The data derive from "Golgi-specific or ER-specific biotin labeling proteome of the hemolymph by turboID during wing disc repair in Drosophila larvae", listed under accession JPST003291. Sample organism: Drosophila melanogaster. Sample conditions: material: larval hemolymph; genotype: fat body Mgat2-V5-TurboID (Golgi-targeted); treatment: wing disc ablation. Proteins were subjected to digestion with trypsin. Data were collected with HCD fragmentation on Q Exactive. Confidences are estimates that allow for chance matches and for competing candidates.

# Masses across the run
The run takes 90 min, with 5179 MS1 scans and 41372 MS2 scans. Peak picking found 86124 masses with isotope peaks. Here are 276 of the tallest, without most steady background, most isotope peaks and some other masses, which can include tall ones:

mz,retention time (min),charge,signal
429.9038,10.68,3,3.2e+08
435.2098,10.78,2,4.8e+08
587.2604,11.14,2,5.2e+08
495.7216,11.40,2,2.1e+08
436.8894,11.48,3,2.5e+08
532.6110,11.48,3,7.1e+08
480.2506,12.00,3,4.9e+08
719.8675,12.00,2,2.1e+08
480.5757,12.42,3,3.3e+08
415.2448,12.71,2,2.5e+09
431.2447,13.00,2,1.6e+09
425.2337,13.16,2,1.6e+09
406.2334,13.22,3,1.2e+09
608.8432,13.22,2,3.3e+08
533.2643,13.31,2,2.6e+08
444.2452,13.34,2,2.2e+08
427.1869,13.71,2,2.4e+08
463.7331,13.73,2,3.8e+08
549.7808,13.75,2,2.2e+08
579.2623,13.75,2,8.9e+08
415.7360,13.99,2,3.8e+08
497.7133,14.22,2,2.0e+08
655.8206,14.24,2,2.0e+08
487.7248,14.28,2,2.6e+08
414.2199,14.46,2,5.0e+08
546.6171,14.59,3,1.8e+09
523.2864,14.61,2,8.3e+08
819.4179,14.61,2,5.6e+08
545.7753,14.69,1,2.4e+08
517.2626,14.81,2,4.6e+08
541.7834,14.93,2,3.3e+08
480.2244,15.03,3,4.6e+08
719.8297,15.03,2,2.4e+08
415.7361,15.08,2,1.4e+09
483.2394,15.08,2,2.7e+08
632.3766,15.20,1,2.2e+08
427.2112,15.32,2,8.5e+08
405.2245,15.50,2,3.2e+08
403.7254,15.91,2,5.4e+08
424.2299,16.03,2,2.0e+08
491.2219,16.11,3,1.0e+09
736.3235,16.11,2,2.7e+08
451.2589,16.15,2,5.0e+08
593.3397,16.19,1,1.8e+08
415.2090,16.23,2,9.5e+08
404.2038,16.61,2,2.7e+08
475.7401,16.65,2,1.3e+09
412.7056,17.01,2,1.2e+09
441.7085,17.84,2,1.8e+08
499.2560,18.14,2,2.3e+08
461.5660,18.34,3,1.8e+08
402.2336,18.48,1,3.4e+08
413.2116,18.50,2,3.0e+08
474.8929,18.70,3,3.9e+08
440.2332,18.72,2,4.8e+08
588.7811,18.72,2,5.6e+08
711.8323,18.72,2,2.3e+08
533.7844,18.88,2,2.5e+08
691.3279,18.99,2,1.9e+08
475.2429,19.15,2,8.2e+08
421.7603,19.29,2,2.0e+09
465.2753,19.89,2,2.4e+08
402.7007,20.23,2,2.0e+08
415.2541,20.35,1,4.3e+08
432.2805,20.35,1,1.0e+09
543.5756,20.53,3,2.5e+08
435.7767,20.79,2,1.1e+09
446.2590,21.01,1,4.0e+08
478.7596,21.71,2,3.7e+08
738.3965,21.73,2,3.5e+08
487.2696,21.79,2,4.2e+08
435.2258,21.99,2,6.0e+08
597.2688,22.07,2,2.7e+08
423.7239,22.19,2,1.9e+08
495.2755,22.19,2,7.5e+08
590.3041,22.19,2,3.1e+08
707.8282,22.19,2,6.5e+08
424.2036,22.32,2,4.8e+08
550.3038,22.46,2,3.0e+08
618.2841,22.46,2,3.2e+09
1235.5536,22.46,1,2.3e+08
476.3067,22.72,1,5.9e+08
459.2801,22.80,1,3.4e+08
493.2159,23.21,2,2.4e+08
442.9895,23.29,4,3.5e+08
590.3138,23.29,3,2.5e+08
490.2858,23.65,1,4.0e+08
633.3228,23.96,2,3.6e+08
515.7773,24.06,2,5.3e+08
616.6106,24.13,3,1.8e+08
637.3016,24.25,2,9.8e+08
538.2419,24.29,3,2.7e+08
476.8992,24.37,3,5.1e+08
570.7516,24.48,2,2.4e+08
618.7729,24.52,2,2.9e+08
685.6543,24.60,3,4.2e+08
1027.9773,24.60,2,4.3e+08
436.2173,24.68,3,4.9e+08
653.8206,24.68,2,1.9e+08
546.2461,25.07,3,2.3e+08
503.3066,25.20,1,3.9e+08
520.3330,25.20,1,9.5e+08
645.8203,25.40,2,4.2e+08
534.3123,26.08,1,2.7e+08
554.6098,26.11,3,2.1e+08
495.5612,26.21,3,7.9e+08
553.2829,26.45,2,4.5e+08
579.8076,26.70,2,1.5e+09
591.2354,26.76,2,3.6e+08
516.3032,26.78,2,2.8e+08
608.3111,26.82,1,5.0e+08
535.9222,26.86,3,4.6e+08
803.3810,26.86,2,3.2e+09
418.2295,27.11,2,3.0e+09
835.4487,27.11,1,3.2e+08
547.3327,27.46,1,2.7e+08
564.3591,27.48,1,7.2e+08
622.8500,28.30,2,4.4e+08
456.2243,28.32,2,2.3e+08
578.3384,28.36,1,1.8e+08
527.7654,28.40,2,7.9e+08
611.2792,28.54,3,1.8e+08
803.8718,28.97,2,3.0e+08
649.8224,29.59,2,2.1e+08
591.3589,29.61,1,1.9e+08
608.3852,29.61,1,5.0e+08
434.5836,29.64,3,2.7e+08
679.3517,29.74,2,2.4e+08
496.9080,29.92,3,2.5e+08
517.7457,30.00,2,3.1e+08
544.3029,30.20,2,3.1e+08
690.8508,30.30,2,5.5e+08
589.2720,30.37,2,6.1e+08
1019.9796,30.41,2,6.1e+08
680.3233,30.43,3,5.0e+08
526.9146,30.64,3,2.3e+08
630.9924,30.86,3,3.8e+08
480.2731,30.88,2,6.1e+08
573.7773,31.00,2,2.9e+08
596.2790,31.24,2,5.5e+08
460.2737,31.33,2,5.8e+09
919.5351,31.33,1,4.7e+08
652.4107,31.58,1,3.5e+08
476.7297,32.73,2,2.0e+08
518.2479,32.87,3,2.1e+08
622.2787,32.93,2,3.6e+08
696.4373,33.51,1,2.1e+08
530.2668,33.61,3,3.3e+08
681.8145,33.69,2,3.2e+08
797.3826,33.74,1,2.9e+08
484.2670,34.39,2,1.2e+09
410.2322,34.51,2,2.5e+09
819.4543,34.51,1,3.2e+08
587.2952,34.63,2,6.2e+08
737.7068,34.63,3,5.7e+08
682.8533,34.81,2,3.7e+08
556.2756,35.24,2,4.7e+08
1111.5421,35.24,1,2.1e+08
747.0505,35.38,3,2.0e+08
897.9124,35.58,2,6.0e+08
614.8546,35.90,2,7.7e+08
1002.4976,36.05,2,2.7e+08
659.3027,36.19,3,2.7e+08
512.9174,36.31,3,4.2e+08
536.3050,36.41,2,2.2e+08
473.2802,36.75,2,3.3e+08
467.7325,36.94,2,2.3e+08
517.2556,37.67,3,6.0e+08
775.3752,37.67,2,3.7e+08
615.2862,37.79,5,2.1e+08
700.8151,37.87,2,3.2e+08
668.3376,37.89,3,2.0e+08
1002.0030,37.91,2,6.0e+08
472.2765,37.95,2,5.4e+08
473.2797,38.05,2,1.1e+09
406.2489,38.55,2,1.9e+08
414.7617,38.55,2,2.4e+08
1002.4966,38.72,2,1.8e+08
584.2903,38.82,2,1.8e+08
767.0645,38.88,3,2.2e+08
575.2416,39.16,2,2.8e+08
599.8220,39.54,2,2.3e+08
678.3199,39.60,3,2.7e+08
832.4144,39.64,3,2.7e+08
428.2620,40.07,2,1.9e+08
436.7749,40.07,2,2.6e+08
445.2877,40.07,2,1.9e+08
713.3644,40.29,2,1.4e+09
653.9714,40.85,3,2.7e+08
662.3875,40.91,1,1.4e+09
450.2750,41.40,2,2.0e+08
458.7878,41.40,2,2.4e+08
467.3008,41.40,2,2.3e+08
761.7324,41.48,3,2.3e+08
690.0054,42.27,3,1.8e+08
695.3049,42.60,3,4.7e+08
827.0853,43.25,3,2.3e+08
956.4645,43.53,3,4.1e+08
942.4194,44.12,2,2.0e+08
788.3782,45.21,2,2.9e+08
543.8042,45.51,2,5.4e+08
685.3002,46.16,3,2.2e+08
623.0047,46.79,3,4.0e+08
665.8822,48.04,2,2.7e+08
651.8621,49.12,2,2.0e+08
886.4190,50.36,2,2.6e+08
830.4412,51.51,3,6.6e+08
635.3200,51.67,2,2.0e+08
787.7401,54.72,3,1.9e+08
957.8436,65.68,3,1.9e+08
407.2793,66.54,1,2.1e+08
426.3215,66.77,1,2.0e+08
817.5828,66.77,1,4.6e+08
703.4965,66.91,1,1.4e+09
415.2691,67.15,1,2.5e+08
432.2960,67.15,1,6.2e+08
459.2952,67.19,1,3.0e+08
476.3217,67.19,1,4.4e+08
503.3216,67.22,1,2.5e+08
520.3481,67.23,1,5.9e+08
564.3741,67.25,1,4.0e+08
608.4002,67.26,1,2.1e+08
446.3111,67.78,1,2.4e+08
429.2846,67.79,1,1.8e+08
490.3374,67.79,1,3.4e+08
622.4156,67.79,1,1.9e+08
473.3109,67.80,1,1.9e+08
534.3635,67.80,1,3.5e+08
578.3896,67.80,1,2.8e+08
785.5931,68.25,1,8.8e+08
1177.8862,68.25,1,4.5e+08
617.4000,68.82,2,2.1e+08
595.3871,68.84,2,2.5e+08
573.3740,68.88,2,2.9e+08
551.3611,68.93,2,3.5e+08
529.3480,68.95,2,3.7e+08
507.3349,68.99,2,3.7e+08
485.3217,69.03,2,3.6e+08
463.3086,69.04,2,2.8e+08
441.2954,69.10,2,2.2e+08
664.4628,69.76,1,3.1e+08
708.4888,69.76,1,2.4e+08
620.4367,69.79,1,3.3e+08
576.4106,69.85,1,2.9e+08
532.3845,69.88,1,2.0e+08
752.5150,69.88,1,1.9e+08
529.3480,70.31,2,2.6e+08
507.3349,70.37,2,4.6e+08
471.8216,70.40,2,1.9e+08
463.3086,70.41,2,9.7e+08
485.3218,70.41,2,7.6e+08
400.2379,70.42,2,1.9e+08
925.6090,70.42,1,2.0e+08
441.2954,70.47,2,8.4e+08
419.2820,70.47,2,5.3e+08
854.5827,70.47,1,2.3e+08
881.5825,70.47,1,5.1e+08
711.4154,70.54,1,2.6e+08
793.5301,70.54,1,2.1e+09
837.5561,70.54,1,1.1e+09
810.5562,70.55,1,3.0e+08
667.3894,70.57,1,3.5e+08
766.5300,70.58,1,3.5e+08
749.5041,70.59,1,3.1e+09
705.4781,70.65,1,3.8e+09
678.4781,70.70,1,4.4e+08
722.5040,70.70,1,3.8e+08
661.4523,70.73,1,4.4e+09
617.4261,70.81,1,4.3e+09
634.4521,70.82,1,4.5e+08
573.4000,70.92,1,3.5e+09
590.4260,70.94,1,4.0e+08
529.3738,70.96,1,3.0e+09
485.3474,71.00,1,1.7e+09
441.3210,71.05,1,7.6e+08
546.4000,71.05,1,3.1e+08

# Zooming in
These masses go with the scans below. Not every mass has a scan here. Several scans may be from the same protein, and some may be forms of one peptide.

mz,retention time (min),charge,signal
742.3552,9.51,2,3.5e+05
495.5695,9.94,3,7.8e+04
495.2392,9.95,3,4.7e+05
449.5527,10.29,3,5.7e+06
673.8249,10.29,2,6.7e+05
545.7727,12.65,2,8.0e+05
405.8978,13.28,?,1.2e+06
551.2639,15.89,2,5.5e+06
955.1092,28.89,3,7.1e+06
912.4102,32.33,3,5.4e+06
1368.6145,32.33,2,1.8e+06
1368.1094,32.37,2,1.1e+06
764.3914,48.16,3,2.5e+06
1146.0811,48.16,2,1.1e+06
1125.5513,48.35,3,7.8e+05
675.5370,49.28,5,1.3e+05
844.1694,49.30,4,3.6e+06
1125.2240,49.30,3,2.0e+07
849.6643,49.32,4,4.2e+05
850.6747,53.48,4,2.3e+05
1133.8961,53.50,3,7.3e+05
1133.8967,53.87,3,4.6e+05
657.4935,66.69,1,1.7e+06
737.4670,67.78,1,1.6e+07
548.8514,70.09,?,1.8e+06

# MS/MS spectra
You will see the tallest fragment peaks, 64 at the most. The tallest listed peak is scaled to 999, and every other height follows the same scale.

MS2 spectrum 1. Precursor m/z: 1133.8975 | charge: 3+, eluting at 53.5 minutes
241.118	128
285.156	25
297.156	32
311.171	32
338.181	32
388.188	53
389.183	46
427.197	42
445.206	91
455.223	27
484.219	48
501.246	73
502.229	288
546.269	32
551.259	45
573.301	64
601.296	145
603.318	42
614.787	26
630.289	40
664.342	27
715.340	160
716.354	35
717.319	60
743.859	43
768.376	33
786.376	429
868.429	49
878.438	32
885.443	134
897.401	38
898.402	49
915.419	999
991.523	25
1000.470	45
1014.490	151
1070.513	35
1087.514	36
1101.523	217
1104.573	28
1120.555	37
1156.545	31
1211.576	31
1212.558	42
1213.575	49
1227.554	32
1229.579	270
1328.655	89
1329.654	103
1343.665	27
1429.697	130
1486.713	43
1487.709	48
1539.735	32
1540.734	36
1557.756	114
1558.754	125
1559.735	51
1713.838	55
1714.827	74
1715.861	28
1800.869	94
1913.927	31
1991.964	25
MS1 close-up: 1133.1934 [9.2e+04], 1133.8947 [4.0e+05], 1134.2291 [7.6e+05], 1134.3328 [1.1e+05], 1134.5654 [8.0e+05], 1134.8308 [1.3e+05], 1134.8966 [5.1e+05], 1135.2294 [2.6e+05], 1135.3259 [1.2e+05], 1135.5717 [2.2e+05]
Putative peptide: [+26.0157]-VDFGGVNAVDSSAQLLSGVQTVQSVPTSEYYR (90%)
Source protein: Fondue, isoform B (fon, Q9VIX7)
Annotated peaks:
241.118  b2
285.156  internal VNA
338.181  y2
388.188  b3
427.197  b4-H2O
445.206  b4
484.219  b5-H2O
501.246  y3
502.229  b5
551.259  y9++
573.301  a6
601.296  b6
630.289  y4
715.340  b7
717.319  y5
768.376  b8-H2O
786.376  b8
868.429  b9-NH3
885.443  b9
897.401  y7-H2O
898.402  y7-NH3
915.419  y7
1000.470  b10
1014.490  y8
1087.514  b11
1101.523  y9
1104.573  y20-H2O++
1211.576  y10-H2O
1212.558  y10-NH3
1227.554  b13-H2O
1229.579  y10
1328.655  y11
1329.654  y11 M+1
1429.697  y12
1486.713  b15
1487.709  b15 M+1
1539.735  y13-H2O
1540.734  y13-NH3
1557.756  y13
1558.754  y13 M+1
1713.838  y15
1714.827  y15 M+1
1800.869  y16

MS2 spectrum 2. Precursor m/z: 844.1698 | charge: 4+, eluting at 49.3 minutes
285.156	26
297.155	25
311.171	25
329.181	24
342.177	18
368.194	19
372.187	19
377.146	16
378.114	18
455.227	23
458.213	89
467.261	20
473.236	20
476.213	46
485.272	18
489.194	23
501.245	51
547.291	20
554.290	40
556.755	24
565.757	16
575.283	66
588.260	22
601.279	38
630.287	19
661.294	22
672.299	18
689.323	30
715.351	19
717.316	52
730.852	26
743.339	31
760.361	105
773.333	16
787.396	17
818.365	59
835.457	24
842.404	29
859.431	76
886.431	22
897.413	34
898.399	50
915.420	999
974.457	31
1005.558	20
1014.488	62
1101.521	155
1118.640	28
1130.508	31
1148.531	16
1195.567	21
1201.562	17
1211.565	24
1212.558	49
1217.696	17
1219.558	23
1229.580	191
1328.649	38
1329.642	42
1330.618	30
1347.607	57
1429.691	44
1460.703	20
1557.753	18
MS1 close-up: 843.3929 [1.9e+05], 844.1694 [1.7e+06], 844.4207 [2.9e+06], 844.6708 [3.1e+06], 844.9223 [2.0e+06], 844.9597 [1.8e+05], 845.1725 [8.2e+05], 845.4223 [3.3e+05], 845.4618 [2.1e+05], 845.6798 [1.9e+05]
Compared with scan 1, this peptide measures about 26.02 Da lighter. The peaks in common include that scan's y5, y7, y8, y9, y10, y11, y12 and y13. Shifted by that mass: scan 1's b5 to 476.213, b6 to 575.283, b7 to 689.323, b8 to 760.361, b9 to 859.431.
Putative peptide: VDFGGVNAVDSSAQLLSGVQTVQSVPTSEYYR (99%)
Source protein: Fondue, isoform B (fon, Q9VIX7)
Annotated peaks:
285.156  internal VNA
311.171  internal VQT-H2O
329.181  internal VQT
342.177  internal GVNA
372.187  internal SGVQ
377.146  internal DFGG
458.213  y7++
476.213  b5
501.245  y3
547.291  a6
575.283  b6
630.287  y4
672.299  b7-NH3
689.323  b7
715.351  y12++
717.316  y5
743.339  b8-NH3
760.361  b8
818.365  y6
842.404  b9-NH3
859.431  b9
897.413  y7-H2O
898.399  y7-NH3
915.420  y7
974.457  b10
1014.488  y8
1101.521  y9
1130.508  b12-H2O
1148.531  b12
1211.565  y10-H2O
1212.558  y10-NH3
1219.558  b13
1229.580  y10
1328.649  y11
1329.642  y11 M+1
1347.607  b14
1429.691  y12
1460.703  b15
1557.753  y13

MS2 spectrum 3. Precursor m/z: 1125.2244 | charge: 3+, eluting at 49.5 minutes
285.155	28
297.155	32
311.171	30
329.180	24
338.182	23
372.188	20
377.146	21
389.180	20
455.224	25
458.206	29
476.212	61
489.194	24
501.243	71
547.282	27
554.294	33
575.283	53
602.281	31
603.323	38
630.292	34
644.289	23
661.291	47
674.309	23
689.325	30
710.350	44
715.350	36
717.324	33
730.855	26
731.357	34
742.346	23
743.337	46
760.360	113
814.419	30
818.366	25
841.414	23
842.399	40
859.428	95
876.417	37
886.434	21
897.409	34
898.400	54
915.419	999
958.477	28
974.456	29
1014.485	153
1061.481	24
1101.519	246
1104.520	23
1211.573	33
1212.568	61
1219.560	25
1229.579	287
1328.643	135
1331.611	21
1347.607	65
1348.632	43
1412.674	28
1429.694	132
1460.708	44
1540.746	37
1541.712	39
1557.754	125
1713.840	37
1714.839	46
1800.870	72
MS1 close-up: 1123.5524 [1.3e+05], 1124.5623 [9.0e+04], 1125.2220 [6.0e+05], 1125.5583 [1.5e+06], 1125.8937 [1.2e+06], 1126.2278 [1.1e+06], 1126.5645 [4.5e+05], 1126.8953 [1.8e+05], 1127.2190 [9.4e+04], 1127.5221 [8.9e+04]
Same neutral mass as scan 2, in a different charge state and at about the same time. Shared peaks include scan 2's y7, y8, y9, y10, y11, y12, y12++ and y13.
Putative peptide: VDFGGVNAVDSSAQLLSGVQTVQSVPTSEYYR (99%)
Source protein: Fondue, isoform B (fon, Q9VIX7)
Annotated peaks:
285.155  internal VNA
311.171  internal VQT-H2O
329.180  internal VQT
338.182  y2
372.188  internal SGVQ
377.146  internal DFGG
476.212  b5
501.243  y3
547.282  a6
575.283  b6
630.292  y4
689.325  b7
715.350  y12++
717.324  y5
742.346  b8-H2O
743.337  b8-NH3
760.360  b8
818.366  y6
841.414  b9-H2O
842.399  b9-NH3
859.428  b9
897.409  y7-H2O
898.400  y7-NH3
915.419  y7
974.456  b10
1014.485  y8
1061.481  b11
1101.519  y9
1211.573  y10-H2O
1219.560  b13
1229.579  y10
1328.643  y11
1347.607  b14
1412.674  y12-NH3
1429.694  y12
1460.708  b15
1557.754  y13
1713.840  y15
1714.839  y15 M+1
1800.870  y16

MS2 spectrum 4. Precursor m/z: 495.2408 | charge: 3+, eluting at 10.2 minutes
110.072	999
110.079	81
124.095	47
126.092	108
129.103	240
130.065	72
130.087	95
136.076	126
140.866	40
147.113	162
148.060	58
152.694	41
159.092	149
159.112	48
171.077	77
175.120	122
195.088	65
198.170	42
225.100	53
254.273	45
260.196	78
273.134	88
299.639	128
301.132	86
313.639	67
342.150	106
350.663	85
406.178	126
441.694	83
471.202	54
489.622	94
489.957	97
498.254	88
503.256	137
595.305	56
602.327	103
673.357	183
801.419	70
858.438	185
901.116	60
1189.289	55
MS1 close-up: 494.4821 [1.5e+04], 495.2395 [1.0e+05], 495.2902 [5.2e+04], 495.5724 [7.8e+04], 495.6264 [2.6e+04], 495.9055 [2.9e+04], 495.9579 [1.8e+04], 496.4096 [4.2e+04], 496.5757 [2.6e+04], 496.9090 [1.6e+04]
Putative peptide: HYSTHGQAVEQAR (99%)
Source protein: Fondue, isoform B (fon, Q9VIX7)
Annotated peaks:
110.072  imm. H
136.076  imm. Y
175.120  y1
195.088  internal HG
273.134  a2
301.132  b2
313.639  b5++
342.150  b6++
406.178  b7++
441.694  b8++
471.202  b4-H2O
498.254  y9++
503.256  y4
602.327  y5
673.357  y6
801.419  y7
858.438  y8

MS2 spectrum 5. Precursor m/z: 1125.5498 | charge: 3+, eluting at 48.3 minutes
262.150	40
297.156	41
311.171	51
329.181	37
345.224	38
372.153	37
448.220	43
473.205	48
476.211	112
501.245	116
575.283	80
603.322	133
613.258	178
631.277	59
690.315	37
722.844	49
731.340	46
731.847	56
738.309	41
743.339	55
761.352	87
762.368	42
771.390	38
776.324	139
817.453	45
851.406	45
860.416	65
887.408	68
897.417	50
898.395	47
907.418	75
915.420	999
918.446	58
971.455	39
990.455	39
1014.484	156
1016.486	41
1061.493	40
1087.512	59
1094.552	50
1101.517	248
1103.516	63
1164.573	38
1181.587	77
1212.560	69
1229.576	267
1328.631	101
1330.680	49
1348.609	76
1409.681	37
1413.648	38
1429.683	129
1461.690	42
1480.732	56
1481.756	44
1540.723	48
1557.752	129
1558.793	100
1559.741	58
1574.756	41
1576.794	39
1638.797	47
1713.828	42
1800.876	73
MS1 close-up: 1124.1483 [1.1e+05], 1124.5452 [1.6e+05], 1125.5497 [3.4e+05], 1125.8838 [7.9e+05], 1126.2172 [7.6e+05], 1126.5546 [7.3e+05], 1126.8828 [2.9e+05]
Relative to scan 3, this peptide measures about 0.98 Da heavier. The peaks in common include scan 3's y8, y9, y10, y11, y12, y13, y15 and y16. Shifted by that mass: scan 3's b7 to 690.315, b8 to 761.352, b9 to 860.416, b14 to 1348.609, b15 to 1461.690.
Putative peptide: VDFGGVN[+0.9840]AVDSSAQLLSGVQTVQSVPTSEYYR (98%)
Source protein: Fondue, isoform B (fon, Q9VIX7)
Annotated peaks:
311.171  internal VQT-H2O
329.181  internal VQT
448.220  a5
476.211  b5
501.245  y3
575.283  b6
613.258  y4-NH3
690.315  b7
743.339  b8-H2O
761.352  b8
860.416  b9
897.417  y7-H2O
898.395  y7-NH3
915.420  y7
1014.484  y8
1101.517  y9
1212.560  y10-NH3
1229.576  y10
1328.631  y11
1348.609  b14
1429.683  y12
1461.690  b15
1540.723  y13-NH3
1557.752  y13
1574.756  b16
1638.797  y14-H2O
1713.828  y15
1800.876  y16

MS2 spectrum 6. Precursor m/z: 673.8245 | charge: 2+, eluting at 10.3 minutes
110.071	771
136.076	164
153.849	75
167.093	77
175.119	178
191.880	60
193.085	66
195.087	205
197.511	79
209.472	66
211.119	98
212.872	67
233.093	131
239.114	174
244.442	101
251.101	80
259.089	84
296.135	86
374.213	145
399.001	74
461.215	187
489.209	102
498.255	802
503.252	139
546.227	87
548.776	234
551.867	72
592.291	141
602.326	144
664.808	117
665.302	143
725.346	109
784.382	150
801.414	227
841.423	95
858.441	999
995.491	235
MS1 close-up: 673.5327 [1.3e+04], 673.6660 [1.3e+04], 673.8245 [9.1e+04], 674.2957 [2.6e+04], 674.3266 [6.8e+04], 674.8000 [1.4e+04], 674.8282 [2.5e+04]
Compared with scan 4, the neutral mass is about 137.07 Da lighter. Shared peaks include scan 4's y1, y4, y5, y7, y8 and y9++.
Putative peptide: YSTHGQAVEQAR (99%)
Source protein: Fondue, isoform B (fon, Q9VIX7)
Annotated peaks:
110.071  imm. H
136.076  imm. Y
167.093  internal HG-CO
175.119  y1
195.087  internal HG
211.119  internal TH-CO
233.093  b2-H2O
239.114  internal TH
251.101  b2
296.135  internal THG
374.213  y3
461.215  a4
489.209  b4
498.255  y9++
503.252  y4
546.227  b5
548.776  y10++
592.291  y11++
602.326  y5
664.808  prec-H2O++
665.302  prec-NH3++
784.382  y7-NH3
801.414  y7
841.423  y8-NH3
858.441  y8
995.491  y9

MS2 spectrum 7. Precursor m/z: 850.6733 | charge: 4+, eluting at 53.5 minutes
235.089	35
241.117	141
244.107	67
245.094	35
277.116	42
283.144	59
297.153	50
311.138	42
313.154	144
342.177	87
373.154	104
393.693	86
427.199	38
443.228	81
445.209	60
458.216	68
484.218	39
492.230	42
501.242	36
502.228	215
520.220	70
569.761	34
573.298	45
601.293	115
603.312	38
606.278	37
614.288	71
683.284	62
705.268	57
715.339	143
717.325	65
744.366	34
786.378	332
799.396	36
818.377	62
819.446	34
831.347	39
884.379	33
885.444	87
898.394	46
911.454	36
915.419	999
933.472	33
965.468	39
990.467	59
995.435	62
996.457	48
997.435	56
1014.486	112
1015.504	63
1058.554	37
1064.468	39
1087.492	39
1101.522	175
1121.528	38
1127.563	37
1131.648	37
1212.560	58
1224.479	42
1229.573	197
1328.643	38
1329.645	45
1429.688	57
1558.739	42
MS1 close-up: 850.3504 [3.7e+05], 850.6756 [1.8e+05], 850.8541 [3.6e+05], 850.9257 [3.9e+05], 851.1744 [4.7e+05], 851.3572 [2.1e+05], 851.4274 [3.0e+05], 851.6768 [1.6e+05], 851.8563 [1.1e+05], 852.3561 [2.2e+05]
Same neutral mass as scan 1, at another charge and at about the same time. The peaks in common include scan 1's y3, y5, y7, y8, y9, y10, y11 and y12.
Putative peptide: [+26.0157]-VDFGGVNAVDSSAQLLSGVQTVQSVPTSEYYR (90%)
Source protein: Fondue, isoform B (fon, Q9VIX7)
Annotated peaks:
241.117  b2
342.177  internal GVNA
427.199  b4-H2O
445.209  b4
458.216  y7++
484.218  b5-H2O
501.242  y3
502.228  b5
573.298  a6
601.293  b6
606.278  y10-H2O++
715.339  b7
717.325  y5
786.378  b8
818.377  y6
885.444  b9
898.394  y7-NH3
915.419  y7
1014.486  y8
1087.492  b11
1101.522  y9
1212.560  y10-NH3
1229.573  y10
1328.643  y11
1329.645  y11 M+1
1429.688  y12

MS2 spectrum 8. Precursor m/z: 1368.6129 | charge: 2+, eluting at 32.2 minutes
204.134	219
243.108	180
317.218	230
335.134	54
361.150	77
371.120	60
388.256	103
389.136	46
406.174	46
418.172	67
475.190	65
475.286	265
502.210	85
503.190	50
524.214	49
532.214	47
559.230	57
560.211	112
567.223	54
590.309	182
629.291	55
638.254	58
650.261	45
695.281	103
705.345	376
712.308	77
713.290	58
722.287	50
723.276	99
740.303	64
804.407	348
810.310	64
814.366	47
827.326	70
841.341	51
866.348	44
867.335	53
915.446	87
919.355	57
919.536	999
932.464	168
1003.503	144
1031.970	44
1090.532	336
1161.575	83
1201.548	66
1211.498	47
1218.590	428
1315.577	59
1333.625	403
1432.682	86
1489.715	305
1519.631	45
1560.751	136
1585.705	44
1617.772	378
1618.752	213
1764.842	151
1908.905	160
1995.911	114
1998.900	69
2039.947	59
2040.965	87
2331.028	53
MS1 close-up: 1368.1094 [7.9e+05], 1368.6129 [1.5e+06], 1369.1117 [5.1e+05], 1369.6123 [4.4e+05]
Putative peptide: NAGYGGGYSGSFGAGVDGASAQVDDSALGK at M+1 (99%)
Source protein: Fondue, isoform B (fon, Q9VIX7)
Annotated peaks:
204.134  y2
243.108  b3
317.218  y3
335.134  internal GYGG
388.256  y4
406.174  b4
475.286  y5
502.210  b6-H2O
503.190  b6-NH3
559.230  b7-H2O
560.211  b7-NH3
590.309  y6
705.345  y7
712.308  a8
722.287  b8-H2O
723.276  b8-NH3
740.303  b8
804.407  y8
810.310  b9-NH3
827.326  b9
866.348  b10-H2O
867.335  b10-NH3
915.446  y9-NH3
932.464  y9
1003.503  y10
1090.532  y11
1161.575  y12
1201.548  y13-NH3
1218.590  y13
1333.625  y14
1432.682  y15
1489.715  y16
1560.751  y17
1617.772  y18
1764.842  y19
1908.905  y21
1995.911  y22

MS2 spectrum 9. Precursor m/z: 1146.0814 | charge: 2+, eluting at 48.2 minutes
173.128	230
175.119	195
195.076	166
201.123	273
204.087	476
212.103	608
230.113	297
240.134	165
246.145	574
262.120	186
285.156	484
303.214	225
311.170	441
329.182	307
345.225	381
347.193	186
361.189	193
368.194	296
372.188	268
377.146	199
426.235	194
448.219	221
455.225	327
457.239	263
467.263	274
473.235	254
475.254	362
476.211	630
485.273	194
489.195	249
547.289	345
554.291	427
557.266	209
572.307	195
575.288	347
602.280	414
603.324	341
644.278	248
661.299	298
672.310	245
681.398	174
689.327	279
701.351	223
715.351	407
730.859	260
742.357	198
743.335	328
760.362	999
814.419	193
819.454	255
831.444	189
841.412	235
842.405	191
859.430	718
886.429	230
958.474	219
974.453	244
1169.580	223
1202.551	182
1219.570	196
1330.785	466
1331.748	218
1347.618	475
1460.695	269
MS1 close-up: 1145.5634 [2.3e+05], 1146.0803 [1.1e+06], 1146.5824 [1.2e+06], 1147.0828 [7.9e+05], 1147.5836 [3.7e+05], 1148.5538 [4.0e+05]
Against scan 2, the neutral mass is about 1082.50 Da lighter. The peaks in common include that scan's b6, b7, b8, b9, b10, b13, b14 and b15. Shifted by that mass: that scan's y11 to 246.145 (y2 here), y12 to 347.193 (y3 here), y13 to 475.254 (y4 here).
Putative peptide: VDFGGVNAVDSSAQLLSGVQTVQ (99%)
Source protein: Fondue, isoform B (fon, Q9VIX7)
Annotated peaks:
173.128  internal LS-CO
201.123  internal LS
212.103  internal QT-H2O
230.113  internal QT
246.145  y2
262.120  internal FGG
285.156  internal VNA
329.182  y3-H2O
347.193  y3
361.189  internal FGGV
372.188  internal SGVQ
377.146  internal DFGG
448.219  a5
457.239  y4-H2O
475.254  y4
476.211  b5
547.289  a6
557.266  b6-H2O
575.288  b6
672.310  b7-NH3
689.327  b7
701.351  y7-NH3
742.357  b8-H2O
743.335  b8-NH3
760.362  b8
814.419  y8-NH3
831.444  y8
841.412  b9-H2O
842.405  b9-NH3
859.430  b9
974.453  b10
1202.551  b13-NH3
1219.570  b13
1347.618  b14
1460.695  b15

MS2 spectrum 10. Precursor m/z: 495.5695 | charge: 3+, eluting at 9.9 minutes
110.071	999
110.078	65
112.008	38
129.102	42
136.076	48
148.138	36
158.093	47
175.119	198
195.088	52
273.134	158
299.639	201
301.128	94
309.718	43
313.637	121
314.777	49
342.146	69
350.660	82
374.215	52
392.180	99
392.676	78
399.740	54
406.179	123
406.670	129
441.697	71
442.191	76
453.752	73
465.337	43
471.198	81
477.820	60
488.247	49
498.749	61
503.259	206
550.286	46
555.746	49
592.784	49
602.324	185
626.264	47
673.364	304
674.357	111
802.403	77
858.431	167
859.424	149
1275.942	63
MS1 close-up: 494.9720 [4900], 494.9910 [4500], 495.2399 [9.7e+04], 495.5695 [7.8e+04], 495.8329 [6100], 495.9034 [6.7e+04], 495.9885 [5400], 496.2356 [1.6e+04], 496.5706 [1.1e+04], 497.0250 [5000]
Compared with scan 4, the neutral mass is about 0.99 Da heavier. The peaks in common include scan 4's b2, b5++, b6++, y1, y4, y5 and y6. Shifted by that mass, divided by the ion's charge: that scan's b7++ to 406.670, b8++ to 442.191, y7 to 802.403, y8 to 859.424, y9++ to 498.749.
Putative peptide: HYSTHGQ[+0.9840]AVEQAR (98%)
Source protein: Fondue, isoform B (fon, Q9VIX7)
Annotated peaks:
110.071  imm. H
136.076  imm. Y
158.093  y1-NH3
175.119  y1
195.088  internal HG
273.134  a2
301.128  b2
313.637  b5++
342.146  b6++
374.215  y3
406.670  b7++
442.191  b8++
471.198  b4-H2O
498.749  y9++
503.259  y4
592.784  y11++
602.324  y5
626.264  b5
673.364  y6
802.403  y7
859.424  y8

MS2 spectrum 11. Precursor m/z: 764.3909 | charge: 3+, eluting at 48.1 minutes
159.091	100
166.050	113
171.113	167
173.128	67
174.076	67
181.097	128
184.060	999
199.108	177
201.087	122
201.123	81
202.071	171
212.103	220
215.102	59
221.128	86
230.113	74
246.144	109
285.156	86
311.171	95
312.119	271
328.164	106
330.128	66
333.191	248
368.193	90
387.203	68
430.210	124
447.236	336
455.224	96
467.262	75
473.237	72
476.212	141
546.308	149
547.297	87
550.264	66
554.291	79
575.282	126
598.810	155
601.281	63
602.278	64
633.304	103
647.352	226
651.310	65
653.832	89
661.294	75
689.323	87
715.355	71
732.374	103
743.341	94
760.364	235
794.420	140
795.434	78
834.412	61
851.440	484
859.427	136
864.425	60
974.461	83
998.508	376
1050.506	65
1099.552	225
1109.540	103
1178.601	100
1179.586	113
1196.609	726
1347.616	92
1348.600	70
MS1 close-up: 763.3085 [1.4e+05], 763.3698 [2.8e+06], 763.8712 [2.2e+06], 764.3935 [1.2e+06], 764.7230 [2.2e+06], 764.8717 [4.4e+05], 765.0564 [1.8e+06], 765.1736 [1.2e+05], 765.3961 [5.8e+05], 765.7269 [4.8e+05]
The same neutral mass as scan 9, at another charge and at about the same time. Recurring here: that scan's b5, b6, b7, b8, b9, b10, b14 and y2.
Putative peptide: VDFGGVNAVDSSAQLLSGVQTVQ (90%)
Source protein: Fondue, isoform B (fon, Q9VIX7)
Annotated peaks:
215.102  b2
246.144  y2
476.212  b5
575.282  b6
689.323  b7
743.341  b8-NH3
760.364  b8
859.427  b9
974.461  b10
1347.616  b14

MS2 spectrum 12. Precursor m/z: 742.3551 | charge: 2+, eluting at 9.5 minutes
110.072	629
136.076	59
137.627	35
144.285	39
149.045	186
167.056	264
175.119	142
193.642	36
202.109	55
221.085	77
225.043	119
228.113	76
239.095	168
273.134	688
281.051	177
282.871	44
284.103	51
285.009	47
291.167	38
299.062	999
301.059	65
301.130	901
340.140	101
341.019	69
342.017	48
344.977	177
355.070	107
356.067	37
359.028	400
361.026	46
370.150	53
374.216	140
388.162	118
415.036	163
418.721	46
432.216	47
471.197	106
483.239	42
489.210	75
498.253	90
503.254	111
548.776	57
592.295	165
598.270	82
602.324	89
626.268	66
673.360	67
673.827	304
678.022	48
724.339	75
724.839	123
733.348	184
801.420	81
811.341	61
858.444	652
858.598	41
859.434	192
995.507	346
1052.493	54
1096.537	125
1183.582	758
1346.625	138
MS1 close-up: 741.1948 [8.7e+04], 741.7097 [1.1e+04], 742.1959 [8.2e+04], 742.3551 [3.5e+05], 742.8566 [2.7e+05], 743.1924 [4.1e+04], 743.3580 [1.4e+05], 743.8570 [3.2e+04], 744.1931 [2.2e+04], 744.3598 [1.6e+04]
The same neutral mass as scan 4, at another charge. The peaks in common include scan 4's b2, y1, y4, y5, y6, y7, y8 and y9++.
Putative peptide: HYSTHGQAVEQAR (99%)
Source protein: Fondue, isoform B (fon, Q9VIX7)
Annotated peaks:
110.072  imm. H
136.076  imm. Y
175.119  y1
273.134  a2
301.130  b2
370.150  b3-H2O
374.216  y3
388.162  b3
471.197  b4-H2O
489.210  b4
498.253  y9++
503.254  y4
548.776  y10++
592.295  y11++
598.270  a5
602.324  y5
626.268  b5
673.360  y6
673.827  y12++
733.348  prec-H2O++
801.420  y7
811.341  b7
858.444  y8
995.507  y9
1096.537  y10
1183.582  y11

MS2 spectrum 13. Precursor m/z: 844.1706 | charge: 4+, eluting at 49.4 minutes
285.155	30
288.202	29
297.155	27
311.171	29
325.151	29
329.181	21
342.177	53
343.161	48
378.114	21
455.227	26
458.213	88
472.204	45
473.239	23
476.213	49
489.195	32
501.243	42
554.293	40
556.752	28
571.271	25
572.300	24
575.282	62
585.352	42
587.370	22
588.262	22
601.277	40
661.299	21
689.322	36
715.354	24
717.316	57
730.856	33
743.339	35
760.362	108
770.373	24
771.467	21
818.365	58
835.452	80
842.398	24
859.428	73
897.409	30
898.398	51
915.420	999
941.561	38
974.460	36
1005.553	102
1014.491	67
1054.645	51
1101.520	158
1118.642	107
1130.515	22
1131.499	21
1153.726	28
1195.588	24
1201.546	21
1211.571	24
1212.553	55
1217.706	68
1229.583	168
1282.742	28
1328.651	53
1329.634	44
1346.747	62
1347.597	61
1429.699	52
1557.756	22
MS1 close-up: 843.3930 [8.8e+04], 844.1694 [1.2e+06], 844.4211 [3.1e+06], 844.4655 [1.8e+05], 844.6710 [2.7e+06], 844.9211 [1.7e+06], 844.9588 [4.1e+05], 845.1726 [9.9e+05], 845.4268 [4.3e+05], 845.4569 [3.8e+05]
Same neutral mass as scan 3, in a different charge state and at about the same time. Recurring here: that scan's y7, y8, y9, y10, y11, y12, y12++ and y13.
Putative peptide: VDFGGVNAVDSSAQLLSGVQTVQSVPTSEYYR (99%)
Source protein: Fondue, isoform B (fon, Q9VIX7)
Annotated peaks:
285.155  internal VNA
311.171  internal VQT-H2O
329.181  internal VQT
342.177  internal GVNA
458.213  y7++
476.213  b5
501.243  y3
575.282  b6
689.322  b7
715.354  y12++
717.316  y5
743.339  b8-NH3
760.362  b8
770.373  y13-H2O++
818.365  y6
842.398  b9-NH3
859.428  b9
897.409  y7-H2O
898.398  y7-NH3
915.420  y7
974.460  b10
1014.491  y8
1101.520  y9
1130.515  b12-H2O
1131.499  b12-NH3
1201.546  b13-H2O
1211.571  y10-H2O
1212.553  y10-NH3
1229.583  y10
1328.651  y11
1347.597  b14
1429.699  y12
1557.756  y13

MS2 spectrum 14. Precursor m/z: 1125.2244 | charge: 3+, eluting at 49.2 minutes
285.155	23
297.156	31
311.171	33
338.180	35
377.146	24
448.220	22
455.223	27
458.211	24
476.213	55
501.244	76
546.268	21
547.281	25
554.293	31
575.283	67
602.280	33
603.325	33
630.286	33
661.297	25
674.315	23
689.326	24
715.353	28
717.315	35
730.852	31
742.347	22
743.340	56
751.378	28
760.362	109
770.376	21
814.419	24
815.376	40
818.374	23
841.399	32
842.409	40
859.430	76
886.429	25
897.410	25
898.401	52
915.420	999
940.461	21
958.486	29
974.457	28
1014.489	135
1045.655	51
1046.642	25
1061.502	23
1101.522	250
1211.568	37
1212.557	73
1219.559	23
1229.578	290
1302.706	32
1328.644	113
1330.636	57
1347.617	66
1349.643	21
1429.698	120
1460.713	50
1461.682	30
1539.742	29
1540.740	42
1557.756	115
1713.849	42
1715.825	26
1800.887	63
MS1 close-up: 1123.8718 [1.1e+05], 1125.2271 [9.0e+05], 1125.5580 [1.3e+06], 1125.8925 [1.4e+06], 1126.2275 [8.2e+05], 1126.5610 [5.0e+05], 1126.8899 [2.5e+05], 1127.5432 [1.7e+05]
Same precursor as scan 3 and at about the same time. Recurring here: scan 3's y9, y10, y11, y12, y12++, y13, y15 and y16.
Putative peptide: VDFGGVNAVDSSAQLLSGVQTVQSVPTSEYYR (99%)
Source protein: Fondue, isoform B (fon, Q9VIX7)
Annotated peaks:
285.155  internal VNA
338.180  y2
377.146  internal DFGG
448.220  a5
458.211  y7++
476.213  b5
501.244  y3
575.283  b6
630.286  y4
689.326  b7
715.353  y12++
717.315  y5
742.347  b8-H2O
743.340  b8-NH3
760.362  b8
770.376  y13-H2O++
818.374  y6
842.409  b9-NH3
859.430  b9
897.410  y7-H2O
898.401  y7-NH3
915.420  y7
974.457  b10
1014.489  y8
1061.502  b11
1101.522  y9
1211.568  y10-H2O
1212.557  y10-NH3
1219.559  b13
1229.578  y10
1328.644  y11
1347.617  b14
1429.698  y12
1460.713  b15
1539.742  y13-H2O
1540.740  y13-NH3
1557.756  y13
1713.849  y15
1800.887  y16

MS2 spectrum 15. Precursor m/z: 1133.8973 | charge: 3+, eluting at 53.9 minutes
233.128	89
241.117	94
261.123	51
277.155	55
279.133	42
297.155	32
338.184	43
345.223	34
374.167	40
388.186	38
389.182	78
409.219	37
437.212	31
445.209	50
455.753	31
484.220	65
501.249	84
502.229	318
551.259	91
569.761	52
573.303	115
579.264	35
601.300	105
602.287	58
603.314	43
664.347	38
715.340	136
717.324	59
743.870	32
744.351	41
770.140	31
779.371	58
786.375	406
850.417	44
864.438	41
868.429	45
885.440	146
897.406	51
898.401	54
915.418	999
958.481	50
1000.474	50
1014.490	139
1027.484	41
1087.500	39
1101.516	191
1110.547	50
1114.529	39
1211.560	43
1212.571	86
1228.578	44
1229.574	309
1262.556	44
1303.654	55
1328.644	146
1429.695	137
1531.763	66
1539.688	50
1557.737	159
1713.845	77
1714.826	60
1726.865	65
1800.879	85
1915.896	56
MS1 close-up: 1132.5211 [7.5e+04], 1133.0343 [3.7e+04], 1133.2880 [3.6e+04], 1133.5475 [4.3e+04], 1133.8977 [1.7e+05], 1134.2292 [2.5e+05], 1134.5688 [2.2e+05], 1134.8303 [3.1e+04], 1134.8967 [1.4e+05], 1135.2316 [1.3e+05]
Same precursor as scan 1 and at about the same time. Recurring here: scan 1's y9, y9++, y10, y11, y12, y13, y15 and y16.
Putative peptide: [+26.0157]-VDFGGVNAVDSSAQLLSGVQTVQSVPTSEYYR (90%)
Source protein: Fondue, isoform B (fon, Q9VIX7)
Annotated peaks:
241.117  b2
338.184  y2
374.167  internal SSAQ
388.186  b3
445.209  b4
484.220  b5-H2O
501.249  y3
502.229  b5
551.259  y9++
573.303  a6
601.300  b6
715.340  b7
717.324  y5
779.371  y13++
786.375  b8
868.429  b9-NH3
885.440  b9
897.406  y7-H2O
898.401  y7-NH3
915.418  y7
1000.474  b10
1014.490  y8
1087.500  b11
1101.516  y9
1211.560  y10-H2O
1212.571  y10-NH3
1229.574  y10
1328.644  y11
1429.695  y12
1557.737  y13
1713.845  y15
1800.879  y16

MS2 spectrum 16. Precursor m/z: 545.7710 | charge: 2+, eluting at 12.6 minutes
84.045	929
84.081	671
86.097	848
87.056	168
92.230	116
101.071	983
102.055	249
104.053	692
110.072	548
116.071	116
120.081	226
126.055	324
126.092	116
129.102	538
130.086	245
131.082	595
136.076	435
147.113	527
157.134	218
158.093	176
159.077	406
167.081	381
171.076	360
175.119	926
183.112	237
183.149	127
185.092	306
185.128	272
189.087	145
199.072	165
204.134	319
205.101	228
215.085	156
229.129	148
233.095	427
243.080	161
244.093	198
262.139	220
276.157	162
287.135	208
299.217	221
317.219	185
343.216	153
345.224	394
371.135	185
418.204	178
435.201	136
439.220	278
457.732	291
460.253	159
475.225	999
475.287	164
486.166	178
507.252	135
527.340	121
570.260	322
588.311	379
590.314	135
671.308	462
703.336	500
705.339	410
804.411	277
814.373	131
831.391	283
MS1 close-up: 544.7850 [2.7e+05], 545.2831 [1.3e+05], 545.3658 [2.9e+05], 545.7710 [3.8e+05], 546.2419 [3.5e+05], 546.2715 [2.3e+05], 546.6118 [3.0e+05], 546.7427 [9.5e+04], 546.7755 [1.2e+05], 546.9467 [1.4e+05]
Putative peptide: SAQVDDSALGK (99%)
Source protein: Fondue, isoform B (fon, Q9VIX7)
Annotated peaks:
84.045  imm. Q-NH3
84.081  imm. K-NH3
86.097  imm. L/I
101.071  imm. Q
129.102  y1-H2O
130.086  y1-NH3
131.082  a2
147.113  y1
159.077  b2
204.134  y2
287.135  b3
317.219  y3
457.732  y9-H2O++
475.287  y5
590.314  y6
705.339  y7
804.411  y8

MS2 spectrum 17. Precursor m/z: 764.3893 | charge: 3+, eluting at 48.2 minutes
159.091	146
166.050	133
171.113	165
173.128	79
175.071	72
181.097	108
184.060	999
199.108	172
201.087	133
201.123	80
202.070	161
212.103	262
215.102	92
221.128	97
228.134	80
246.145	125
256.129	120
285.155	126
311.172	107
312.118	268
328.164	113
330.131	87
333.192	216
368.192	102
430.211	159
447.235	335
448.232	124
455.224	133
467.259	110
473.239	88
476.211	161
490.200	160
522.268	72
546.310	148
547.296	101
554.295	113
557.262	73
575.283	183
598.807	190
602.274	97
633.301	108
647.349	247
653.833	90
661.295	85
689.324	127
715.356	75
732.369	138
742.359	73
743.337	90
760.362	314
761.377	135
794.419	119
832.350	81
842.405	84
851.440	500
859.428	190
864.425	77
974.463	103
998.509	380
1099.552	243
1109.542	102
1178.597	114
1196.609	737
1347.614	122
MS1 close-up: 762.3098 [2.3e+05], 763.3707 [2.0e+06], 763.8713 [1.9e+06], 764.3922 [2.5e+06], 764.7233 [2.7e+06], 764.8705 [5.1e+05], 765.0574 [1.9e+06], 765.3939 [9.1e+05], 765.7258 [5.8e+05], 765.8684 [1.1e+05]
Same neutral mass as scan 9, at another charge and at about the same time. Recurring here: scan 9's b5, b6, b7, b8, b9, b10, b14 and y2.
Putative peptide: VDFGGVNAVDSSAQLLSGVQTVQ (90%)
Source protein: Fondue, isoform B (fon, Q9VIX7)
Annotated peaks:
215.102  b2
228.134  y2-H2O
246.145  y2
476.211  b5
575.283  b6
689.324  b7
732.369  a8
743.337  b8-NH3
760.362  b8
842.405  b9-NH3
859.428  b9
974.463  b10
1347.614  b14

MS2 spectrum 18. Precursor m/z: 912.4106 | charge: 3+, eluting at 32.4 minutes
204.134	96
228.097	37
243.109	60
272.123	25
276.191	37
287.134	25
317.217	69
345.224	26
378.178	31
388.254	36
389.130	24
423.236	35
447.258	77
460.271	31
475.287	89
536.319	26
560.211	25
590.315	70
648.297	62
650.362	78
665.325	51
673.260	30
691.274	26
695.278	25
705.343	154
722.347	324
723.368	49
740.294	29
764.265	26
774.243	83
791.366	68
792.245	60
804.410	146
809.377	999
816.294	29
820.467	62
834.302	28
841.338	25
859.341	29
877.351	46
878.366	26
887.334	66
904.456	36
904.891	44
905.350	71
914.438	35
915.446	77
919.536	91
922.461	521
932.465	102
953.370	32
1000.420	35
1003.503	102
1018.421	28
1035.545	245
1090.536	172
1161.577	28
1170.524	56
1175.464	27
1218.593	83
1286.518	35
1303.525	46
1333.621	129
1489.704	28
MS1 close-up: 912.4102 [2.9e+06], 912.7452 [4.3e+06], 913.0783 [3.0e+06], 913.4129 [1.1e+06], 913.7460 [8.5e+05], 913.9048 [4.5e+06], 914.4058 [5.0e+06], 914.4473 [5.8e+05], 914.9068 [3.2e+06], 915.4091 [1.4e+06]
Compared with scan 16, the neutral mass is about 1644.68 Da heavier. Recurring here: that scan's y2, y3, y5, y6, y7 and y8.
Putative peptide: NAGYGGGYSGSFGAGVDGASAQVDDSALGK (99%)
Source protein: Fondue, isoform B (fon, Q9VIX7)
Annotated peaks:
204.134  y2
243.109  b3
272.123  internal GVD
287.134  internal SAQ
317.217  y3
388.254  y4
389.130  internal DDSA
475.287  y5
560.211  b7-NH3
590.315  y6
705.343  y7
740.294  b8
804.410  y8
809.377  y18++
915.446  y9-NH3
932.465  y9
953.370  b11-H2O
1003.503  y10
1090.536  y11
1161.577  y12
1175.464  b13
1218.593  y13
1286.518  b15-NH3
1303.525  b15
1333.621  y14
1489.704  y16

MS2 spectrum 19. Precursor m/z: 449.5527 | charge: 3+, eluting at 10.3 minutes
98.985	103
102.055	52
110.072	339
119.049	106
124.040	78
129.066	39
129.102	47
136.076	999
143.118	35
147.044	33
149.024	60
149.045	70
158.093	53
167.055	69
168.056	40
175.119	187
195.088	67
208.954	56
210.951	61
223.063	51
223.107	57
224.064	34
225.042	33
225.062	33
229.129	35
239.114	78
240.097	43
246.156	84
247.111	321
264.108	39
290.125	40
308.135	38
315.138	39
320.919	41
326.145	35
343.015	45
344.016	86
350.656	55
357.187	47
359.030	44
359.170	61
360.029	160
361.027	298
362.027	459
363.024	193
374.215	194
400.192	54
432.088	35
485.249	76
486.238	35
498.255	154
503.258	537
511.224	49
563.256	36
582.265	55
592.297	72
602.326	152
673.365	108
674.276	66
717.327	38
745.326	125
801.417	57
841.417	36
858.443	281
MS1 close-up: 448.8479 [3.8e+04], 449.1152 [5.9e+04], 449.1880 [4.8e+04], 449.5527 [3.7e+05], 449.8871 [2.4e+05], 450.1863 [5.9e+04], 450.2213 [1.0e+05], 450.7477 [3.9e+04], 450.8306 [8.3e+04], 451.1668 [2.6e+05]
Same neutral mass as scan 6, in a different charge state and at about the same time. Shared peaks include that scan's y1, y3, y4, y5, y7, y8, y9++ and y11++.
Putative peptide: YSTHGQAVEQAR (99%)
Source protein: Fondue, isoform B (fon, Q9VIX7)
Annotated peaks:
102.055  imm. E
110.072  imm. H
136.076  imm. Y
158.093  y1-NH3
175.119  y1
195.088  internal HG
223.107  a2
229.129  y2-NH3
239.114  internal TH
246.156  y2
308.135  internal STH-H2O
326.145  internal STH
357.187  y3-NH3
374.215  y3
485.249  y4-H2O
498.255  y9++
503.258  y4
592.297  y11++
602.326  y5
673.365  y6
717.327  a7
745.326  b7
801.417  y7
841.417  y8-NH3
858.443  y8

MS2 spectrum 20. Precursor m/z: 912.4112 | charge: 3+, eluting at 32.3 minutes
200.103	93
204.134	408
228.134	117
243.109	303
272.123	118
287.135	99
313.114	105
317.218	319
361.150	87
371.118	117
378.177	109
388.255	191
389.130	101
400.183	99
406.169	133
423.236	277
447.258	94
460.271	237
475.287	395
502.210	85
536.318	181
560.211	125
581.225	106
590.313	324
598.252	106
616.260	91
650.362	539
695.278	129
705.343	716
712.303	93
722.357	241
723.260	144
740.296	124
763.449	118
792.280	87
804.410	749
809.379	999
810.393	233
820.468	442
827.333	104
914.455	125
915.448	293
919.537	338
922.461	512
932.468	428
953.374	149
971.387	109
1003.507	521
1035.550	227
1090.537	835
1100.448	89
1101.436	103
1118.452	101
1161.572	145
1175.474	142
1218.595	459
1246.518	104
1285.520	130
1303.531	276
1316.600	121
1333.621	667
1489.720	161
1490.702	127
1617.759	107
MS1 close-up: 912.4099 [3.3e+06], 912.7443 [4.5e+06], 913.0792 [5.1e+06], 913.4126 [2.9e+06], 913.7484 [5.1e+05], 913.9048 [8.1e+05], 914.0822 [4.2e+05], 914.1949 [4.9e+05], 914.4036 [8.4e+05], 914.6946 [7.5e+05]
The same precursor as scan 18 and at about the same time. Recurring here: that scan's y8, y9, y10, y11, y12, y13, y14 and y16.
Putative peptide: NAGYGGGYSGSFGAGVDGASAQVDDSALGK (99%)
Source protein: Fondue, isoform B (fon, Q9VIX7)
Annotated peaks:
200.103  internal AQ
204.134  y2
228.134  internal QV
243.109  b3
272.123  internal GVD
287.135  internal SAQ
317.218  y3
378.177  a4
388.255  y4
389.130  internal DDSA
406.169  b4
475.287  y5
560.211  b7-NH3
590.313  y6
705.343  y7
712.303  a8
740.296  b8
804.410  y8
827.333  b9
914.455  y9-H2O
915.448  y9-NH3
932.468  y9
953.374  b11-H2O
971.387  b11
1003.507  y10
1090.537  y11
1100.448  b12-H2O
1101.436  b12-NH3
1118.452  b12
1161.572  y12
1175.474  b13
1218.595  y13
1246.518  b14
1285.520  b15-H2O
1303.531  b15
1316.600  y14-NH3
1333.621  y14
1489.720  y16
1617.759  y18

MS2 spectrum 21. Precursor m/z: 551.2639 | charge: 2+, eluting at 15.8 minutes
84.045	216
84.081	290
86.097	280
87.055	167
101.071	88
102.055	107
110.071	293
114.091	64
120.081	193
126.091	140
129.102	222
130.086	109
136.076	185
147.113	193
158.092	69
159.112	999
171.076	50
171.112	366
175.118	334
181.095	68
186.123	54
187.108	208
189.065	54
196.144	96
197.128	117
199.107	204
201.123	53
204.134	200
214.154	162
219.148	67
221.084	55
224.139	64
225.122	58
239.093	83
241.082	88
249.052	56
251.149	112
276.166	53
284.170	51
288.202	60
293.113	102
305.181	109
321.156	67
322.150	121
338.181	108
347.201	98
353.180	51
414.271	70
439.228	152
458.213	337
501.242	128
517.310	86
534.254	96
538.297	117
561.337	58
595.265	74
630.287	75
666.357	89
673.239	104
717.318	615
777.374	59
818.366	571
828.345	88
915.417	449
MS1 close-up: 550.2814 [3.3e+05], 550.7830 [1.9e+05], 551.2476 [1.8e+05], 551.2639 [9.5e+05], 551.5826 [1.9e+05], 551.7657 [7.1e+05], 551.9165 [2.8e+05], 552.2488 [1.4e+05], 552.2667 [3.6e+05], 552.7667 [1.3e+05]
Against scan 2, the neutral mass is about 2272.14 Da lighter. Shared peaks include that scan's y3, y4, y5, y6, y7 and y7++.
Putative peptide: SVPTSEYYR (99%)
Source protein: Fondue, isoform B (fon, Q9VIX7)
Annotated peaks:
84.045  imm. E-H2O
102.055  imm. E
136.076  imm. Y
158.092  y1-NH3
159.112  a2
171.112  internal PT-CO
175.118  y1
181.095  internal PT-H2O
187.108  b2
197.128  internal VP
199.107  internal PT
293.113  internal EY
321.156  y2-NH3
338.181  y2
458.213  y7++
501.242  y3
630.287  y4
717.318  y5
818.366  y6
915.417  y7

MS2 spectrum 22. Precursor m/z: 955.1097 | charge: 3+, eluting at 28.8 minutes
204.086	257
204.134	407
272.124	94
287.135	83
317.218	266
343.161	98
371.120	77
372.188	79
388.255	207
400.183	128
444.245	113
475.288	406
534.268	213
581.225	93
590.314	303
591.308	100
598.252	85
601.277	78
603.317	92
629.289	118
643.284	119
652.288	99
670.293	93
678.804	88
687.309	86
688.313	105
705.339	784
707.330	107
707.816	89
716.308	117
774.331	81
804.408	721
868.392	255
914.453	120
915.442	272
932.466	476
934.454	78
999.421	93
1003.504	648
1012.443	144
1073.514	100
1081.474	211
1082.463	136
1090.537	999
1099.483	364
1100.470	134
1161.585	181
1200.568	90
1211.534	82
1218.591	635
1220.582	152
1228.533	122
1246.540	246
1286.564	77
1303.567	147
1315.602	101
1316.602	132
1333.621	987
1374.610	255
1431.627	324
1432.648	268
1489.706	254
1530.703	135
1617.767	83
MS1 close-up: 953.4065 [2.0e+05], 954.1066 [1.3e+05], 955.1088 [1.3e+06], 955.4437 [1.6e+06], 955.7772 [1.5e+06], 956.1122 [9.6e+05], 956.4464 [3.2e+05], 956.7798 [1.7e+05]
Against scan 20, this peptide measures about 128.10 Da heavier. Shared peaks include that scan's y9, y10, y11, y12, y13, y14, y16 and y18. Shifted by that mass: that scan's b4 to 534.268 (b5 here), b8 to 868.392 (b9 here), b11 to 1099.483 (b12 here), b12 to 1246.540 (b13 here), b13 to 1303.567 (b14 here).
Putative peptide: KNAGYGGGYSGSFGAGVDGASAQVDDSALGK (99%)
Source protein: Fondue, isoform B (fon, Q9VIX7)
Annotated peaks:
204.134  y2
272.124  internal GVD
287.135  internal SAQ
317.218  y3
343.161  internal QVD
388.255  y4
475.288  y5
534.268  b5
590.314  y6
643.284  b14-H2O++
652.288  b14++
678.804  b15-H2O++
688.313  b8-NH3
705.339  b8
716.308  b16++
804.408  y8
868.392  b9
914.453  y9-H2O
915.442  y9-NH3
932.466  y9
1003.504  y10
1012.443  b11
1073.514  y11-NH3
1081.474  b12-H2O
1082.463  b12-NH3
1090.537  y11
1099.483  b12
1161.585  y12
1218.591  y13
1228.533  b13-H2O
1246.540  b13
1303.567  b14
1315.602  y14-H2O
1316.602  y14-NH3
1333.621  y14
1374.610  b15
1431.627  b16
1489.706  y16
1530.703  b17
1617.767  y18

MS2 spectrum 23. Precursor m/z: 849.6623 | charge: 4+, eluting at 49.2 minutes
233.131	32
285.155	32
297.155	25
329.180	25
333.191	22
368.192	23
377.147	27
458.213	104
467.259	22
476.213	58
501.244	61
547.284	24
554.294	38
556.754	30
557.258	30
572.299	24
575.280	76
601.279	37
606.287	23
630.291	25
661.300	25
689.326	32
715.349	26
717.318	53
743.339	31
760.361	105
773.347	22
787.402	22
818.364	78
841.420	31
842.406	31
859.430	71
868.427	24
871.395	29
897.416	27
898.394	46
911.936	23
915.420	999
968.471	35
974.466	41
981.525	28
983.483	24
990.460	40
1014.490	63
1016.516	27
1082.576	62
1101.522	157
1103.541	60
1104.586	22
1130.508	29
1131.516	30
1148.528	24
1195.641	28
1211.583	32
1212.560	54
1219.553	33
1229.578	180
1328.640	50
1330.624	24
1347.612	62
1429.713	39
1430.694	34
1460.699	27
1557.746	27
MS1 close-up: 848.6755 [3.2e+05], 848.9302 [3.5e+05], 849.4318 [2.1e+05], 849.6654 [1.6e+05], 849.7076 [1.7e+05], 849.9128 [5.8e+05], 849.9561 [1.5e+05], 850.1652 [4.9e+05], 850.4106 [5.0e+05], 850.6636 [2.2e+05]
Putative peptide: no confident match

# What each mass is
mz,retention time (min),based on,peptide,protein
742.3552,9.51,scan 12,HYSTHGQAVEQAR,fon
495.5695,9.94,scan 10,HYSTHGQ[+0.9840]AVEQAR,fon
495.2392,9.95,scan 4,HYSTHGQAVEQAR,fon
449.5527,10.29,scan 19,YSTHGQAVEQAR,fon
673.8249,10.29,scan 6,YSTHGQAVEQAR,fon
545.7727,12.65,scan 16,SAQVDDSALGK,fon
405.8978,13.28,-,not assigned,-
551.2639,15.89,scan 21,SVPTSEYYR,fon
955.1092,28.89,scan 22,KNAGYGGGYSGSFGAGVDGASAQVDDSALGK,fon
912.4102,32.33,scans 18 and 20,NAGYGGGYSGSFGAGVDGASAQVDDSALGK,fon
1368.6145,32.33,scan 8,NAGYGGGYSGSFGAGVDGASAQVDDSALGK at M+1,fon
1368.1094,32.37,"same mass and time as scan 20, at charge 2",NAGYGGGYSGSFGAGVDGASAQVDDSALGK,fon
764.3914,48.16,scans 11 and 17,VDFGGVNAVDSSAQLLSGVQTVQ,fon
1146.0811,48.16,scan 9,VDFGGVNAVDSSAQLLSGVQTVQ,fon
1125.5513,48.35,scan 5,VDFGGVN[+0.9840]AVDSSAQLLSGVQTVQSVPTSEYYR,fon
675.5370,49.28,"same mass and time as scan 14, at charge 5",VDFGGVNAVDSSAQLLSGVQTVQSVPTSEYYR,fon
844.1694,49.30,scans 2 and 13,VDFGGVNAVDSSAQLLSGVQTVQSVPTSEYYR,fon
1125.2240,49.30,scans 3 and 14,VDFGGVNAVDSSAQLLSGVQTVQSVPTSEYYR,fon
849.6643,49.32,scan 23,not assigned,-
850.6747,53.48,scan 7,[+26.0157]-VDFGGVNAVDSSAQLLSGVQTVQSVPTSEYYR,fon
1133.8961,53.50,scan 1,[+26.0157]-VDFGGVNAVDSSAQLLSGVQTVQSVPTSEYYR,fon
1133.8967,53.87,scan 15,[+26.0157]-VDFGGVNAVDSSAQLLSGVQTVQSVPTSEYYR,fon
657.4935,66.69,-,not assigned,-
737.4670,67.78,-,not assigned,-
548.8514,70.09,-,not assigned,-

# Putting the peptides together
- Scans 1, 2, 3, 4, 5, 6, 7, 8, 9, 10, 11, 12, 13, 14, 15, 16, 17, 18, 19, 20, 21 and 22: 8 peptides of Fondue, isoform B (fon, Q9VIX7). These scans cover residues 34-77 and 205-236 of its 577 residues.